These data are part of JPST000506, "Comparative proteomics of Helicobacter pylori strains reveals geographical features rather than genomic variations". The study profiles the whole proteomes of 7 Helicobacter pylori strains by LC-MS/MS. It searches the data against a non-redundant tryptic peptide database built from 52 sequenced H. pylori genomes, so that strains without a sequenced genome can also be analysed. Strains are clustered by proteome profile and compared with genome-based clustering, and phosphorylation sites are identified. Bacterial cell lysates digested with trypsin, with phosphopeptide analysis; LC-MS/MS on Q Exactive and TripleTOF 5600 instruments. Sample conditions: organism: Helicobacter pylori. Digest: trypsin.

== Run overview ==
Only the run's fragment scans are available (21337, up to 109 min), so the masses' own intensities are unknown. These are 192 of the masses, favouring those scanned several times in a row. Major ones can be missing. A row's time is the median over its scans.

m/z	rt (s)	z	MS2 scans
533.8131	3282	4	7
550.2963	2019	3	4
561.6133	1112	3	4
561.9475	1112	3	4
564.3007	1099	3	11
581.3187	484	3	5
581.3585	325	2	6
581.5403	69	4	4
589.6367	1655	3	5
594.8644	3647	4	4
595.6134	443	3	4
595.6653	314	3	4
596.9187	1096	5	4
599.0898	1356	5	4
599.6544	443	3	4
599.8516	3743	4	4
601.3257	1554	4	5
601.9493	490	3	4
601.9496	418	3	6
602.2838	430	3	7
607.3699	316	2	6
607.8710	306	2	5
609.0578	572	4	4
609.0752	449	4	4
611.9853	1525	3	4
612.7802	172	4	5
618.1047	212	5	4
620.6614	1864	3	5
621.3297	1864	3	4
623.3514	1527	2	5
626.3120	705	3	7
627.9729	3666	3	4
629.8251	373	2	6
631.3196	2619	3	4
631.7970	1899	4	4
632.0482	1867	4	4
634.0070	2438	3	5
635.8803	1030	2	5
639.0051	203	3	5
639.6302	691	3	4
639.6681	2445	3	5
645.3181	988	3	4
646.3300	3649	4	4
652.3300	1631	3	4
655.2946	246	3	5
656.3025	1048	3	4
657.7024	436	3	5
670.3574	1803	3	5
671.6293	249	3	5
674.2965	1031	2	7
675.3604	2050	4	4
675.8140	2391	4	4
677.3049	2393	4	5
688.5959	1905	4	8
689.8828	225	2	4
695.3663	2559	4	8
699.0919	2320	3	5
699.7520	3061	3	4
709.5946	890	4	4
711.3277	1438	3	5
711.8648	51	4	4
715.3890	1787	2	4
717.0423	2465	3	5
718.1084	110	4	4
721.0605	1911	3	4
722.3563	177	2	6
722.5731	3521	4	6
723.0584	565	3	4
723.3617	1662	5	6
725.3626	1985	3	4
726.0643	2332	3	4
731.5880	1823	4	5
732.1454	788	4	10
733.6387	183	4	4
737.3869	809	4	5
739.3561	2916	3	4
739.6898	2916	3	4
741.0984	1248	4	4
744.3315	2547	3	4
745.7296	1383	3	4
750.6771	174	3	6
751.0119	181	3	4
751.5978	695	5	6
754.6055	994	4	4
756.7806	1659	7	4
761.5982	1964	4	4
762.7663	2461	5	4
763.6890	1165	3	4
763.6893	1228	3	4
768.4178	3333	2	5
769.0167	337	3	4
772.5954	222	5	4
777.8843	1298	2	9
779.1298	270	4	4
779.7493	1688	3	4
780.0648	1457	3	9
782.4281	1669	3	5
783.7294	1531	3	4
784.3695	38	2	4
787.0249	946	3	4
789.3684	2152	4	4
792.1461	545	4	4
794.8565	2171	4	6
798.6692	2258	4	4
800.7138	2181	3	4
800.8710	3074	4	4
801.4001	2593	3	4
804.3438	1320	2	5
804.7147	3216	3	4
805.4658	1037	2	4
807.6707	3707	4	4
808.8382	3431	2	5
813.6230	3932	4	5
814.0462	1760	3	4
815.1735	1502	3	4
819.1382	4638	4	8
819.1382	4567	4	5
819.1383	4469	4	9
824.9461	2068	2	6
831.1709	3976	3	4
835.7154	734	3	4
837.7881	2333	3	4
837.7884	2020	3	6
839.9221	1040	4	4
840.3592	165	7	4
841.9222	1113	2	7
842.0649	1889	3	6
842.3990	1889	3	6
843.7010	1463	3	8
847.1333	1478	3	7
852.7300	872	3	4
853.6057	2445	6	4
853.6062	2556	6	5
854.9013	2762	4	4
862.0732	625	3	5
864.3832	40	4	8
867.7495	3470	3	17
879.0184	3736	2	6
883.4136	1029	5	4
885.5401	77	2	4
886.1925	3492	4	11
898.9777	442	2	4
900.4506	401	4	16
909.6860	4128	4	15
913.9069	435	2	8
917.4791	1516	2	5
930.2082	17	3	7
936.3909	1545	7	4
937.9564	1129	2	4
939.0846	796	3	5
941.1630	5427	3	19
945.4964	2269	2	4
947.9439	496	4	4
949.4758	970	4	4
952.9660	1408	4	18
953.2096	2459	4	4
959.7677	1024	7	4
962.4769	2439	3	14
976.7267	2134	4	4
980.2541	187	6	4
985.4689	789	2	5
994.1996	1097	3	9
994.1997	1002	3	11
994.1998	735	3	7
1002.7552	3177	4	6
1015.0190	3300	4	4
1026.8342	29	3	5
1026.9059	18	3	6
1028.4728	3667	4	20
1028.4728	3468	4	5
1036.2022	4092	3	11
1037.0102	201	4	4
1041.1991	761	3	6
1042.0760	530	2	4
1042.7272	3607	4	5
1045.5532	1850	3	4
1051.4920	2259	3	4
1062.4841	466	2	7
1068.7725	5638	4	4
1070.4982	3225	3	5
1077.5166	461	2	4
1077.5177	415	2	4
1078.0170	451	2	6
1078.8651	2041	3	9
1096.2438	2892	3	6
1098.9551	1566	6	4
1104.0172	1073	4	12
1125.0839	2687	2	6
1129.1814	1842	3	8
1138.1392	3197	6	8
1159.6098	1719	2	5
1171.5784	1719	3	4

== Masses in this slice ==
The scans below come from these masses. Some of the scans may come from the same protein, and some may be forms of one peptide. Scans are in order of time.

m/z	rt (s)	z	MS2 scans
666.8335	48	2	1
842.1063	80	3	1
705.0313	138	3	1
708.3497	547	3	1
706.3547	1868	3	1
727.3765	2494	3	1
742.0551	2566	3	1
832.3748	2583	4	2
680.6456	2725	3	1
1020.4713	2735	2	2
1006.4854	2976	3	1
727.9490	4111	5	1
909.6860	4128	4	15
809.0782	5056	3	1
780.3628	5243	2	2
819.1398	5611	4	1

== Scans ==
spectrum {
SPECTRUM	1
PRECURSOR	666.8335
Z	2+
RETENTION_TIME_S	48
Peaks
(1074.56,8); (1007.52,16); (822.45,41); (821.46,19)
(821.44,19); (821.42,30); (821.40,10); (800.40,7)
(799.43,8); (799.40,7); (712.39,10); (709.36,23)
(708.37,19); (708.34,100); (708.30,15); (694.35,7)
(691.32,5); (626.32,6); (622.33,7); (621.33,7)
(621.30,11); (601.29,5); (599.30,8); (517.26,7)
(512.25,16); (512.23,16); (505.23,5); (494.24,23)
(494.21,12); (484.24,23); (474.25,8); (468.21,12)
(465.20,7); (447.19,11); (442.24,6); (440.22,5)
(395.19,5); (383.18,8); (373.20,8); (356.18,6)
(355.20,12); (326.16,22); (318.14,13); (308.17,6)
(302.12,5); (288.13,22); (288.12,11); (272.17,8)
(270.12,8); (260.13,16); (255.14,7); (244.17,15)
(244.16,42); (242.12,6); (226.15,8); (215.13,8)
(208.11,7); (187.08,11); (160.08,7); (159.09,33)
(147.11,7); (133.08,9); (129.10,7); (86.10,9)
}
Sequence: (pyro)-QITWISFTEPK, 99%
Protein: Hop family outer membrane protein HopL (hopL, A0A7K1P0T8)
Fragment assignments:
147.11	y1
244.17	y2
373.20	y3
474.25	y4
621.33	y5
708.34	y6
821.44	y7
1007.52	y8
326.16	b3
512.25	b4
712.39	b6
355.20	y3-H2O
356.18	y3-NH3
691.32	y6-NH3
308.17	b3-H2O
494.24	b4-H2O
694.35	b6-H2O
465.20	SFTE internal

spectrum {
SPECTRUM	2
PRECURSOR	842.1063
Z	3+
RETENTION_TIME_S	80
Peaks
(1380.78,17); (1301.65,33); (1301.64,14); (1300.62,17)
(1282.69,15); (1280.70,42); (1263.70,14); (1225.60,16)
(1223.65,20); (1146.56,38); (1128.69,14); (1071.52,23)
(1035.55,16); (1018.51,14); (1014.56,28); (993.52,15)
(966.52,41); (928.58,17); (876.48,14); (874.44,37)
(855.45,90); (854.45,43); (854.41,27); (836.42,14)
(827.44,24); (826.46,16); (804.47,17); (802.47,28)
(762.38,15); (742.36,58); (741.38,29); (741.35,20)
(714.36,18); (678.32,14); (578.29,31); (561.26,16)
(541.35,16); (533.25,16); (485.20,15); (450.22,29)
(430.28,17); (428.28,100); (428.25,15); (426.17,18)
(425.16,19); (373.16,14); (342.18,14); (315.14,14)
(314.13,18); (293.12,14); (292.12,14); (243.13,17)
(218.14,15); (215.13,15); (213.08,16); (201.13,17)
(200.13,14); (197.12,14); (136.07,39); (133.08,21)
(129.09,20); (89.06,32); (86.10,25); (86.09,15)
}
Sequence: HLAQAGYIYQVGSGIYN(deam)FLPLAK, 60%
Protein: Proline--tRNA ligase (proS, P56124), if the peptide is right
Fragment assignments:
218.14	y2
428.28	y4
541.35	y5
966.52	y8
1223.65	y11
1280.70	y12
450.22	b4
578.29	b6
741.38	b7
854.45	b8
1301.65	b12
200.13	y2-H2O
201.13	y2-NH3
1263.70	y12-NH3
827.44	y15-NH3^2
993.52	y18-H2O^2
561.26	b6-NH3
714.36	b14-H2O^2
826.46	a8
836.42	prec-NH3^3

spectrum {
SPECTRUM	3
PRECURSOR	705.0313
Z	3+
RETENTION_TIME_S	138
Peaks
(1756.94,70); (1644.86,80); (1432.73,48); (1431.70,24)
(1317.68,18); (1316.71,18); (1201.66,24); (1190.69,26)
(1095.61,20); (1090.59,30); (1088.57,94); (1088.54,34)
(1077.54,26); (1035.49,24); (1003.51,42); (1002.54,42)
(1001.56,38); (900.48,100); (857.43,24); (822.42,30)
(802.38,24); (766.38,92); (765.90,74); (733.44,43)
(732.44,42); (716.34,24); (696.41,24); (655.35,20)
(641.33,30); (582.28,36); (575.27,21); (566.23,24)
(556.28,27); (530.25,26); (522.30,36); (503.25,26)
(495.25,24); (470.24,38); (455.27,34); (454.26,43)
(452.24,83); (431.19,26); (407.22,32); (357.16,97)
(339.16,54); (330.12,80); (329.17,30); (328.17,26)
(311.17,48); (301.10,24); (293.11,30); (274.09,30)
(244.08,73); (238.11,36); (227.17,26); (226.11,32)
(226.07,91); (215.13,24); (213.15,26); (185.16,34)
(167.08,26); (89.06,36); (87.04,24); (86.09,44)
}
Sequence: ENIIIVDDLSTGFLEH(cam)IK, 35% or ENIIIVDDLSTGFLEH(cam)LK, 35%
These differ only by I and L, which have the same mass.
Protein: UDP-glucose 4-epimerase (AM496_02940, A0ABD4B601), if the peptide is right
Fragment assignments under the best match:
696.41	y5
900.48	y7
1001.56	y8
1088.57	y9
1201.66	y10
1316.71	y11
1431.70	y12
716.34	y12^2
765.90	y13^2
822.42	y14^2
1756.94	y15
244.08	b2
357.16	b3
470.24	b4
226.07	b2-H2O
339.16	b3-H2O
452.24	b4-H2O
86.09	L/I immonium

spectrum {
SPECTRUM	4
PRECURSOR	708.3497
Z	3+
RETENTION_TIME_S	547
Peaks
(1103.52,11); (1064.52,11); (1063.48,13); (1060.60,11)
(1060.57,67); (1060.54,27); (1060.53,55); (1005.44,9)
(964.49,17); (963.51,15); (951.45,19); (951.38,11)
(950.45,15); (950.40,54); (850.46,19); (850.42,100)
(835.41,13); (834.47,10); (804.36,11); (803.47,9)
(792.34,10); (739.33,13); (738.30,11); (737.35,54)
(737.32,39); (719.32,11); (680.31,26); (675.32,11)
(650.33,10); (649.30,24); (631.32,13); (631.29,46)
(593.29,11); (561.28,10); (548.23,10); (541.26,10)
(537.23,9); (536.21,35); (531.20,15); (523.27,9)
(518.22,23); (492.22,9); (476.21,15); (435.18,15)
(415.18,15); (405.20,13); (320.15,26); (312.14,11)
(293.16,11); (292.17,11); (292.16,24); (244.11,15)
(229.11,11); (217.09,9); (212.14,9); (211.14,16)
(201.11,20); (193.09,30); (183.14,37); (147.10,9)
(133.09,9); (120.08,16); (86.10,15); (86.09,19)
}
Sequence: (cam)-YVDTLWDIPIIGSTSTER, 70%
Protein: Site-specific DNA-methyltransferase (F7218_02225, A0A7K1NZB4), if the peptide is right
Fragment assignments:
405.20	y3
492.22	y4
593.29	y5
680.31	y6
737.35	y7
850.42	y8
963.51	y9
1060.57	y10
320.15	b2
435.18	b3
536.21	b4
649.30	b5
835.41	b6
950.40	b7
1063.48	b8
719.32	y7-H2O
518.22	b4-H2O
631.32	b5-H2O
193.09	a1
292.17	a2

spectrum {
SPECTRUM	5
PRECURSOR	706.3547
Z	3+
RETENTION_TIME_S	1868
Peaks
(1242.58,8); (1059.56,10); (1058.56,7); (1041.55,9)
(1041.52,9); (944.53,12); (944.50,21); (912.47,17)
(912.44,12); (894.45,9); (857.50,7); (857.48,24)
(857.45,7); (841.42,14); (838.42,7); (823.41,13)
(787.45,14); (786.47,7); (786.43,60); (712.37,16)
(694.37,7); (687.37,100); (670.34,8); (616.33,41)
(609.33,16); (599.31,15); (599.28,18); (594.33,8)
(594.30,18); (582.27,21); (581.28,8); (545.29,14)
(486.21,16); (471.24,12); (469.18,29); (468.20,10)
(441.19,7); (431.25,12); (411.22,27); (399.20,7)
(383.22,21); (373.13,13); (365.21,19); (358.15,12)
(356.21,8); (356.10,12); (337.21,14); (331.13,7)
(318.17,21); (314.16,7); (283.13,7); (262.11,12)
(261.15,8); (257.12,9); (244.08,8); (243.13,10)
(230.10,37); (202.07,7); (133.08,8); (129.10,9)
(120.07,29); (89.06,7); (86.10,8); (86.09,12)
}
Sequence: QDELLLEAFNSAVAANIGNK, 99%
Protein: Adhesin (alpA, A0PAQ8)
Fragment assignments:
261.15	y2
318.17	y3
431.25	y4
545.29	y5
616.33	y6
687.37	y7
786.43	y8
857.48	y9
944.53	y10
1058.56	y11
244.08	b2
373.13	b3
486.21	b4
599.31	b5
712.37	b6
841.42	b7
912.47	b8
1059.56	b9
670.34	y7-NH3
594.30	y12-H2O^2
356.10	b3-NH3
468.20	b4-H2O
469.18	b4-NH3
581.28	b5-H2O
582.27	b5-NH3
694.37	b6-H2O
823.41	b7-H2O
894.45	b8-H2O
1041.52	b9-H2O
1242.58	b11-H2O
243.13	EL internal
257.12	AAN internal
262.11	FN internal
356.21	ELL internal
358.15	DEL internal
399.20	NIGN internal
471.24	DELL internal
86.10	L/I immonium

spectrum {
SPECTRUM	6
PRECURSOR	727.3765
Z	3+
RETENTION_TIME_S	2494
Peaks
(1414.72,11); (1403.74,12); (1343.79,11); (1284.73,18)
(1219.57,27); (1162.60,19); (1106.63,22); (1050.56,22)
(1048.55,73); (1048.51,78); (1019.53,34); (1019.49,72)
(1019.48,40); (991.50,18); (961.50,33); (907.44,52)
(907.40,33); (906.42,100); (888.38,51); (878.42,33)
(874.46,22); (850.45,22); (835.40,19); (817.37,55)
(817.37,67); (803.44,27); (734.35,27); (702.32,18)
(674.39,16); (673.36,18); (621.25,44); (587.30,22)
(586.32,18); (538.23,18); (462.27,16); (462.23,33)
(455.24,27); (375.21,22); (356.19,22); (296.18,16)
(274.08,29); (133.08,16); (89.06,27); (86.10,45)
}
Sequence: (cam)-RYDELTALLSSAEVISDIK, 55% or RYD(cam)ELTALLSSAEVISDIK, 10% or RYDE(cam)LTALLSSAEVISDIK, 5%
Positional isomers that this scan does not fully resolve.
Protein: a variant or close relative of Peptide chain release factor 1 (prfA, Q9ZMZ0), if the peptide is right
Fragment assignments under the best match:
375.21	y3
462.27	y4
674.39	y6
803.44	y7
874.46	y8
961.50	y9
1048.55	y10
673.36	y13^2
621.25	b4
734.35	b5
835.40	b6
906.42	b7
1019.53	b8
1219.57	b10
817.37	b6-H2O
888.38	b7-H2O
878.42	a7
991.50	a8

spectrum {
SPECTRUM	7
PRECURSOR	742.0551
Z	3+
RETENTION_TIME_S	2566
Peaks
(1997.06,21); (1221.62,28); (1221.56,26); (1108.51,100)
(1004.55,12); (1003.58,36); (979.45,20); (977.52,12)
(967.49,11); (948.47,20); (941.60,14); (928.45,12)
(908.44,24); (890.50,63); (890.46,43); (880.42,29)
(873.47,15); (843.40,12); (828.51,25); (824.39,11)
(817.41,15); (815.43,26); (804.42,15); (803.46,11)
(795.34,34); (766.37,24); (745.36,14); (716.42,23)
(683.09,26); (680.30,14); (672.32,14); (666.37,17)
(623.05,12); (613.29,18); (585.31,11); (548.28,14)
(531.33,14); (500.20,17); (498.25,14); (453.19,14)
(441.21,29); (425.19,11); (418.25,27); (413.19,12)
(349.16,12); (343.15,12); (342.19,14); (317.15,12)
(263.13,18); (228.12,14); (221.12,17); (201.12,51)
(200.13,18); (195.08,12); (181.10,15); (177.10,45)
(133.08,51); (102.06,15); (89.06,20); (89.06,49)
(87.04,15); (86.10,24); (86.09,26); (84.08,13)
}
Sequence: DLNLSN(deam)HIAEILSSNAISALK, 80% or DLN(deam)LSNHIAEILSSNAISALK, 5%
Positional isomers that this scan does not fully resolve.
Protein: Protease (BB451_02685, A0AB73QKL4)
Fragment assignments under the best match:
418.25	y4
531.33	y5
716.42	y7
803.46	y8
890.50	y9
1003.58	y10
343.15	b3
795.34	b7
908.44	b8
979.45	b9
1108.51	b10
1221.62	b11
873.47	y9-NH3
890.46	b8-H2O
201.12	a2
84.08	K-NH3 immonium

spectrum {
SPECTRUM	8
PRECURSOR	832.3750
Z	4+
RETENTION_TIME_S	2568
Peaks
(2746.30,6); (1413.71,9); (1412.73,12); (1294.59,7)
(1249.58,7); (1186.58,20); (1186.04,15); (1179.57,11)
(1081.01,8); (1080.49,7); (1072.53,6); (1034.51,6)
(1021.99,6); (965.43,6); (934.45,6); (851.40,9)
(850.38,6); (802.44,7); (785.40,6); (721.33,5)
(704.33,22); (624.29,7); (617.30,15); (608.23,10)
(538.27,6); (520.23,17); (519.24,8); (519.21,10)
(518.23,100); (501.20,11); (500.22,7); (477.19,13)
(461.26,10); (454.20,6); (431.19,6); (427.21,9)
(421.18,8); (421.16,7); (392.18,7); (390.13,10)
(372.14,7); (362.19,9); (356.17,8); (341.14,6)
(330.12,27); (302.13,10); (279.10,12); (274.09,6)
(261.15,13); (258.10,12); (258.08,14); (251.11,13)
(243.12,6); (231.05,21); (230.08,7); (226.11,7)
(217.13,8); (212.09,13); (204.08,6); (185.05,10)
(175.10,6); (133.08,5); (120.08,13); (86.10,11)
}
Sequence: DDVFMLENDIFH(cam)LGMPVFSPNFSVPC(cam)NK, 20% or DDVFMLEND(cam)IFHLGMPVFSPNFSVPC(cam)NK, 5% or DDVFMLENDIFHLGM(cam)PVFSPNFSVPC(cam)NK, 5%
Positional isomers that this scan does not fully resolve.
Protein: Metallo-hydrolase (HPATCC43504_01010, A0AAD1DAY1), if the peptide is right
Fragment assignments under the best match:
261.15	y2
421.18	y3
518.23	y4
617.30	y5
704.33	y6
851.40	y7
965.43	y8
231.05	b2
330.12	b3
477.19	b4
608.23	b5
721.33	b6
850.38	b7
500.22	y4-H2O
501.20	y4-NH3
251.11	y4-NH3^2
1294.59	y22-H2O^2
1080.49	b18-H2O^2
1081.01	b18-NH3^2
302.13	a3
86.10	L/I immonium
120.08	F immonium
519.24	y4 iso1

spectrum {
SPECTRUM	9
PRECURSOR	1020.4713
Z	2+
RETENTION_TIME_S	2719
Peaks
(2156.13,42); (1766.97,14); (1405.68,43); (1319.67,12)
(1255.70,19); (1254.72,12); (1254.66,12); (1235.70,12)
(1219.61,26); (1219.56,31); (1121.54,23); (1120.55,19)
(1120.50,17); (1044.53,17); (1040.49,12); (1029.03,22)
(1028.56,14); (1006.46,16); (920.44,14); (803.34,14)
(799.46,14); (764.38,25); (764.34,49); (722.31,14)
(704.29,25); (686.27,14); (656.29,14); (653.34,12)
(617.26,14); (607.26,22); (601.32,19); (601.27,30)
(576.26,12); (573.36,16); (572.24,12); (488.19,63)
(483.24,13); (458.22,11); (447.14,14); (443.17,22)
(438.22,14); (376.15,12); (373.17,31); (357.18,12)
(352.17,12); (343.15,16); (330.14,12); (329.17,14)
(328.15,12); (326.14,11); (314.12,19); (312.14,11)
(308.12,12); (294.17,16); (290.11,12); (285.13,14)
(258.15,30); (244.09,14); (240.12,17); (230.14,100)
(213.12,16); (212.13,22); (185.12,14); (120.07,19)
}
Sequence: (cam)-SLDDFSVVNEIYGSYFK, 75%
Protein: a variant or close relative of RidA family protein (DB721_04200, A0A293SER6), if the peptide is right
Fragment assignments:
294.17	y2
601.32	y5
764.38	y6
1006.46	y8
1120.55	y9
1219.61	y10
1405.68	y12
258.15	b2
373.17	b3
488.19	b4
722.31	b6
920.44	b8
617.26	b5-H2O
704.29	b6-H2O
803.34	b7-H2O
230.14	a2
357.18	NEI internal
1121.54	y9 iso1

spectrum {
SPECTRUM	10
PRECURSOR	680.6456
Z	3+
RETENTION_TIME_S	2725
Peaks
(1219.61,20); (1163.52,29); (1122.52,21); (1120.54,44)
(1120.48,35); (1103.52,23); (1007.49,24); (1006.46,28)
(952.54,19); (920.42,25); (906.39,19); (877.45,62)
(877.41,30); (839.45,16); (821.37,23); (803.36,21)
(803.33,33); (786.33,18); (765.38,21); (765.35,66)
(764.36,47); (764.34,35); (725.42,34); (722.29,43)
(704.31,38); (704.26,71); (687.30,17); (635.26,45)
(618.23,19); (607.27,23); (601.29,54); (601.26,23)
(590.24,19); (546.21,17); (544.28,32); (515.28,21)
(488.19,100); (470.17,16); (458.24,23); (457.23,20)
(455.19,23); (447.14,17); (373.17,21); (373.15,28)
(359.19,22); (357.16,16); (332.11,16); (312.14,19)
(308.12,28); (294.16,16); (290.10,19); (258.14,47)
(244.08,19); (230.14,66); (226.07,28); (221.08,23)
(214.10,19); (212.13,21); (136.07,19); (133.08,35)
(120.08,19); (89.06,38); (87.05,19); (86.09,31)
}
Sequence: (cam)-SLDDFSVVNEIYGSYFK, 70%
Protein: a variant or close relative of RidA family protein (DB721_04200, A0A293SER6), if the peptide is right
Fragment assignments:
457.23	y3
544.28	y4
601.29	y5
764.36	y6
877.45	y7
1006.46	y8
1120.54	y9
1219.61	y10
258.14	b2
373.17	b3
488.19	b4
635.26	b5
722.29	b6
821.37	b7
920.42	b8
1163.52	b10
1103.52	y9-NH3
470.17	b4-H2O
704.31	b6-H2O
803.36	b7-H2O
607.27	a5
308.12	YGS internal
455.19	GSYF internal
86.09	L/I immonium

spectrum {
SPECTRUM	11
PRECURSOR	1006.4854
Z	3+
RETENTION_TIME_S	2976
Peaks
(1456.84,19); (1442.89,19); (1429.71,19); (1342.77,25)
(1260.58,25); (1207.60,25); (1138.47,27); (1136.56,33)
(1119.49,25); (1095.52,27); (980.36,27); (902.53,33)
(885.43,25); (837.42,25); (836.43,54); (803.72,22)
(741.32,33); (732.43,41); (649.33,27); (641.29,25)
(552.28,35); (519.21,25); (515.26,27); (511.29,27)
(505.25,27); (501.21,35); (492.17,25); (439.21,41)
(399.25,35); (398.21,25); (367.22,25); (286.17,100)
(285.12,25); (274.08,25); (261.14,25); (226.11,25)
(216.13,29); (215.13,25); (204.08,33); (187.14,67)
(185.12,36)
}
Sequence: not identified

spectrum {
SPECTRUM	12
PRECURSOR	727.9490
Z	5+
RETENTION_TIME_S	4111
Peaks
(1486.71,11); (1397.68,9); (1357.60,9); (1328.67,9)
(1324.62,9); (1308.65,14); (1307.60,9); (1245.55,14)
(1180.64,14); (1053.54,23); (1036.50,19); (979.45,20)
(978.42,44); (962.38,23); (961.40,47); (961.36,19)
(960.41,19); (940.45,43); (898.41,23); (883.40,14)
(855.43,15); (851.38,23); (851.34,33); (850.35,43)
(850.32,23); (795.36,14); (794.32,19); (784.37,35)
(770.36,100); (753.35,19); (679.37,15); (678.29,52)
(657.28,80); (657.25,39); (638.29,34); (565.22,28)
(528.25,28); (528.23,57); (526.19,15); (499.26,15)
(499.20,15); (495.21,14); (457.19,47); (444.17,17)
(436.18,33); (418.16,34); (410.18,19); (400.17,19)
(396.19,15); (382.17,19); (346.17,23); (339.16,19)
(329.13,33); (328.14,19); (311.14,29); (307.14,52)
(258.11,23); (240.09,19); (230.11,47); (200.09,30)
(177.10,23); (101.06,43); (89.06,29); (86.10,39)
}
Sequence: AEAQAEILNLAKQVANNFHSIQGPIQGDLEEC(cam)K, 90%
Protein: a variant or close relative of SabA family sialic acid-binding adhesin (RGC63_07145, A0AAW9KWM8)
Fragment assignments:
307.14	y2
436.18	y3
565.22	y4
678.29	y5
850.35	y7
978.42	y8
1245.55	y11
1486.71	y13
795.36	y21^3
400.17	b4
940.45	b9
1053.54	b10
418.16	y3-H2O
960.41	y8-H2O
961.40	y8-NH3
382.17	b4-H2O
1036.50	b10-NH3
86.10	L/I immonium

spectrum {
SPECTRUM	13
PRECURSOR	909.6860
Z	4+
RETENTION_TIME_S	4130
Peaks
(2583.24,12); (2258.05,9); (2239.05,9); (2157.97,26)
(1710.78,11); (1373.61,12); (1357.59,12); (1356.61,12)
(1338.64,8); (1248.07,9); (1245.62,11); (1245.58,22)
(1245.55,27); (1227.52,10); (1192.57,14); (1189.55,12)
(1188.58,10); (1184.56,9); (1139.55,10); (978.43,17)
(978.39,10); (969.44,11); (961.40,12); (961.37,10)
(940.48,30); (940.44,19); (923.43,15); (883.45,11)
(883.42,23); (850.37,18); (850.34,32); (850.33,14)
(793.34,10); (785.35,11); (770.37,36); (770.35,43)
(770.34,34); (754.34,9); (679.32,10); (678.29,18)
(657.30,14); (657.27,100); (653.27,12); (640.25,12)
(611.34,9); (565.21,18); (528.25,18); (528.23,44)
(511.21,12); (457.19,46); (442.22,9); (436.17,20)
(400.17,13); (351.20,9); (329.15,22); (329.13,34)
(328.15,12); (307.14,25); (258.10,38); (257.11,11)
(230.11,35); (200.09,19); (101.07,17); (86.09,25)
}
The same neutral mass as scan 12, at another charge and at about the same time. Shared peaks include scan 12's b4, y2, y3, y5, y7, y8 and y11.
Sequence: AEAQAEILNLAKQVANNFHSIQGPIQGDLEEC(cam)K, 90%
Protein: a variant or close relative of SabA family sialic acid-binding adhesin (RGC63_07145, A0AAW9KWM8)
Fragment assignments:
307.14	y2
436.17	y3
565.21	y4
678.29	y5
793.34	y6
850.37	y7
978.43	y8
1188.58	y10
1245.58	y11
1373.61	y12
1710.78	y15
1192.57	y21^2
2583.24	y23
400.17	b4
940.48	b9
961.40	y8-NH3
1227.52	y11-H2O
1356.61	y12-NH3
2239.05	y20-NH3
1248.07	y22-NH3^2
923.43	b9-NH3
329.15	EAQ internal
442.22	QAEI internal
86.09	L/I immonium
101.07	Q immonium

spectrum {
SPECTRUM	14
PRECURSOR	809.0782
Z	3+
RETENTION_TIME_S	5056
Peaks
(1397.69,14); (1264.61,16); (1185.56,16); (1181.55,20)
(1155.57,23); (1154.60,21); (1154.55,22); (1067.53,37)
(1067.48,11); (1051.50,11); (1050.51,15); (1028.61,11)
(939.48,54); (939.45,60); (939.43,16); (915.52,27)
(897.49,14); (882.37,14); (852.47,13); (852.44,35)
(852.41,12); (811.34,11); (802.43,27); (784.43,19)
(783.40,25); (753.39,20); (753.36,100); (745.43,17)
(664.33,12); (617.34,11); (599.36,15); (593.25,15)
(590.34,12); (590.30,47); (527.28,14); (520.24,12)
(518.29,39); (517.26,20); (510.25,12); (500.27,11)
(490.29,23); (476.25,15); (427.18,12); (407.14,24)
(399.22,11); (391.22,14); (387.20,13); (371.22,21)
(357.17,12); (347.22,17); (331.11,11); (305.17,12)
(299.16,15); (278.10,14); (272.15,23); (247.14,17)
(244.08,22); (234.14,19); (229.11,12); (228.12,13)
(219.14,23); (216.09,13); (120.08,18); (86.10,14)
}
Sequence: VFTGLVQGIIDQSQSVYNELSK, 99%
Protein: a variant or close relative of Adhesin (alpA, A0PAQ8)
Fragment assignments:
234.14	y2
347.22	y3
476.25	y4
590.30	y5
753.39	y6
852.44	y7
939.48	y8
1067.53	y9
1154.55	y10
1397.69	y12
247.14	b2
518.29	b5
617.34	b6
745.43	b7
802.43	b8
915.52	b9
1028.61	b10
1050.51	y9-NH3
1264.61	y11-H2O
1154.60	y21-H2O^2
387.20	b4-H2O
500.27	b5-H2O
599.36	b6-H2O
784.43	b8-H2O
897.49	b9-H2O
219.14	a2
490.29	a5
272.15	TGL internal
299.16	QGI internal
331.11	DQS internal
357.17	IDQ internal
371.22	TGLV internal
399.22	GIID internal
407.14	YNE internal
86.10	L/I immonium
120.08	F immonium

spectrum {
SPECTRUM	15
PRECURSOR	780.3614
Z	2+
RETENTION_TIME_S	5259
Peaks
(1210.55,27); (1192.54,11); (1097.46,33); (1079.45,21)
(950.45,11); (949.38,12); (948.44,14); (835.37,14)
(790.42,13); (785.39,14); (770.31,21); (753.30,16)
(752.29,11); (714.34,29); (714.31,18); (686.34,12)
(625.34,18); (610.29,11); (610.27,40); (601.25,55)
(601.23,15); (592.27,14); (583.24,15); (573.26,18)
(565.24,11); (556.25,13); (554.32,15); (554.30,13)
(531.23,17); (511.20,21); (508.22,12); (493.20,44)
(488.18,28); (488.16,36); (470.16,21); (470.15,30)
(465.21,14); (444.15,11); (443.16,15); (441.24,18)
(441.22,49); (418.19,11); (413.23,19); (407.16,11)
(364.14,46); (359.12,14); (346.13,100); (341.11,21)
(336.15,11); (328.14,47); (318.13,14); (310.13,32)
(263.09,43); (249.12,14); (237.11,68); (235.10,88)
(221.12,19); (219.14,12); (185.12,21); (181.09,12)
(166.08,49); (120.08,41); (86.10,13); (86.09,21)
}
Sequence: DFTFVC(cam)PTEIIAF, 99%
Protein: 26 kDa antigen (F7218_02555, Q93SI8)
Fragment assignments:
166.08	y1
237.11	y2
790.42	y7
950.45	y8
263.09	b2
364.14	b3
511.20	b4
610.29	b5
770.31	b6
1097.46	b9
1210.55	b10
346.13	b3-H2O
493.20	b4-H2O
592.27	b5-H2O
752.29	b6-H2O
1079.45	b9-H2O
1192.54	b10-H2O
235.10	a2
336.15	a3
441.24	PTEI internal
488.18	C(cam)PTE internal
508.22	TFVC(cam) internal
554.32	PTEII internal
625.34	PTEIIA internal
86.09	L/I immonium
120.08	F immonium

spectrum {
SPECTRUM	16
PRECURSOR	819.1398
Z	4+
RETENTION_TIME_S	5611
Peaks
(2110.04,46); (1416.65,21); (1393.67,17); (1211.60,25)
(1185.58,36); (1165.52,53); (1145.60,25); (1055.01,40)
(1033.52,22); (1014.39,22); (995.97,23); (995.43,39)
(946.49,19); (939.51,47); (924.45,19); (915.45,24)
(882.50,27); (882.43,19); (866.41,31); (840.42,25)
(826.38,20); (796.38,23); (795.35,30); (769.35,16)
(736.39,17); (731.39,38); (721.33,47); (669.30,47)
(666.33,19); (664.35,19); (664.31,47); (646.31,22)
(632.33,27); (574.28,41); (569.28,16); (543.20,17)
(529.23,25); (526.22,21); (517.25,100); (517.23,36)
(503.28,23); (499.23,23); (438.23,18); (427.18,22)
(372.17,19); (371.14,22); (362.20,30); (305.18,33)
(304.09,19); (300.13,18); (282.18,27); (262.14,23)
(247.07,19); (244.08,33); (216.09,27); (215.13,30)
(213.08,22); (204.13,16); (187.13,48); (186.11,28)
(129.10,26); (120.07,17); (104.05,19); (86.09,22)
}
Sequence: TLLK(cam)PDDVMDGVASMIHEVGIEAMFPDGTK, 10% or TLLKPD(cam)DVMDGVASMIHEVGIEAMFPDGTK, 10% or TLLKPDD(cam)VMDGVASMIHEVGIEAMFPDGTK, 10%
Positional isomers that this scan does not fully resolve.
Protein: Urease subunit alpha (ureA, Q9ZMZ4), if the peptide is right
Fragment assignments under the best match:
305.18	y3
517.25	y5
664.31	y6
795.35	y7
866.41	y8
995.43	y9
1165.52	y11
1393.67	y13
215.13	b2
840.42	b7
939.51	b8
1185.58	b10
1055.01	b19^2
129.10	y1-H2O
499.23	y5-H2O
646.31	y6-H2O
574.28	y11-H2O^2
187.13	a2
304.09	MDG internal
371.14	PDGT internal
427.18	PDDV internal
104.05	M immonium

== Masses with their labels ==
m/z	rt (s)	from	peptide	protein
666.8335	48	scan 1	(pyro)-QITWISFTEPK	hopL
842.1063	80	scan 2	HLAQAGYIYQVGSGIYN(deam)FLPLAK (uncertain)	proS, if the peptide is right
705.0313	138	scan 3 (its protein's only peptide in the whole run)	ENIIIVDDLSTGFLEH(cam)IK (only a guess)	UDP-glucose 4-epimerase (A0ABD4B601), if the peptide is right (rests on one peptide)
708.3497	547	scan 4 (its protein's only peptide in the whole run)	(cam)-YVDTLWDIPIIGSTSTER (uncertain)	Site-specific DNA-methyltransferase (A0A7K1NZB4), if the peptide is right (rests on one peptide)
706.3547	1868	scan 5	QDELLLEAFNSAVAANIGNK	alpA
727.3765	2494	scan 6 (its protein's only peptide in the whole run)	(cam)-RYDELTALLSSAEVISDIK (uncertain)	a variant or close relative of prfA, if the peptide is right (rests on one peptide)
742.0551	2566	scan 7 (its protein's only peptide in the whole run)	DLNLSN(deam)HIAEILSSNAISALK (site uncertain)	Protease (A0AB73QKL4) (rests on one peptide)
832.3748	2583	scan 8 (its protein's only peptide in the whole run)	DDVFMLENDIFH(cam)LGMPVFSPNFSVPC(cam)NK (only a guess)	Metallo-hydrolase (A0AAD1DAY1), if the peptide is right (rests on one peptide)
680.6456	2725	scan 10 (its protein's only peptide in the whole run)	(cam)-SLDDFSVVNEIYGSYFK (uncertain)	a variant or close relative of RidA family protein (A0A293SER6), if the peptide is right (rests on one peptide)
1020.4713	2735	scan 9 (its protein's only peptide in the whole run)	(cam)-SLDDFSVVNEIYGSYFK (uncertain)	a variant or close relative of RidA family protein (A0A293SER6), if the peptide is right (rests on one peptide)
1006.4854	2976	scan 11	unlabelled	-
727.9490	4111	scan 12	AEAQAEILNLAKQVANNFHSIQGPIQGDLEEC(cam)K	a variant or close relative of SabA family sialic acid-binding adhesin (A0AAW9KWM8)
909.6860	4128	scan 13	AEAQAEILNLAKQVANNFHSIQGPIQGDLEEC(cam)K	a variant or close relative of SabA family sialic acid-binding adhesin (A0AAW9KWM8)
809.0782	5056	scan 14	VFTGLVQGIIDQSQSVYNELSK	a variant or close relative of alpA
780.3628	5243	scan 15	DFTFVC(cam)PTEIIAF	26 kDa antigen (Q93SI8)
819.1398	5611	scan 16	TLLK(cam)PDDVMDGVASMIHEVGIEAMFPDGTK (only a guess)	ureA, if the peptide is right

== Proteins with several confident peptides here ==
- Scans 5 and 14: 2 peptides of Adhesin (alpA, A0PAQ8) or of its close relatives.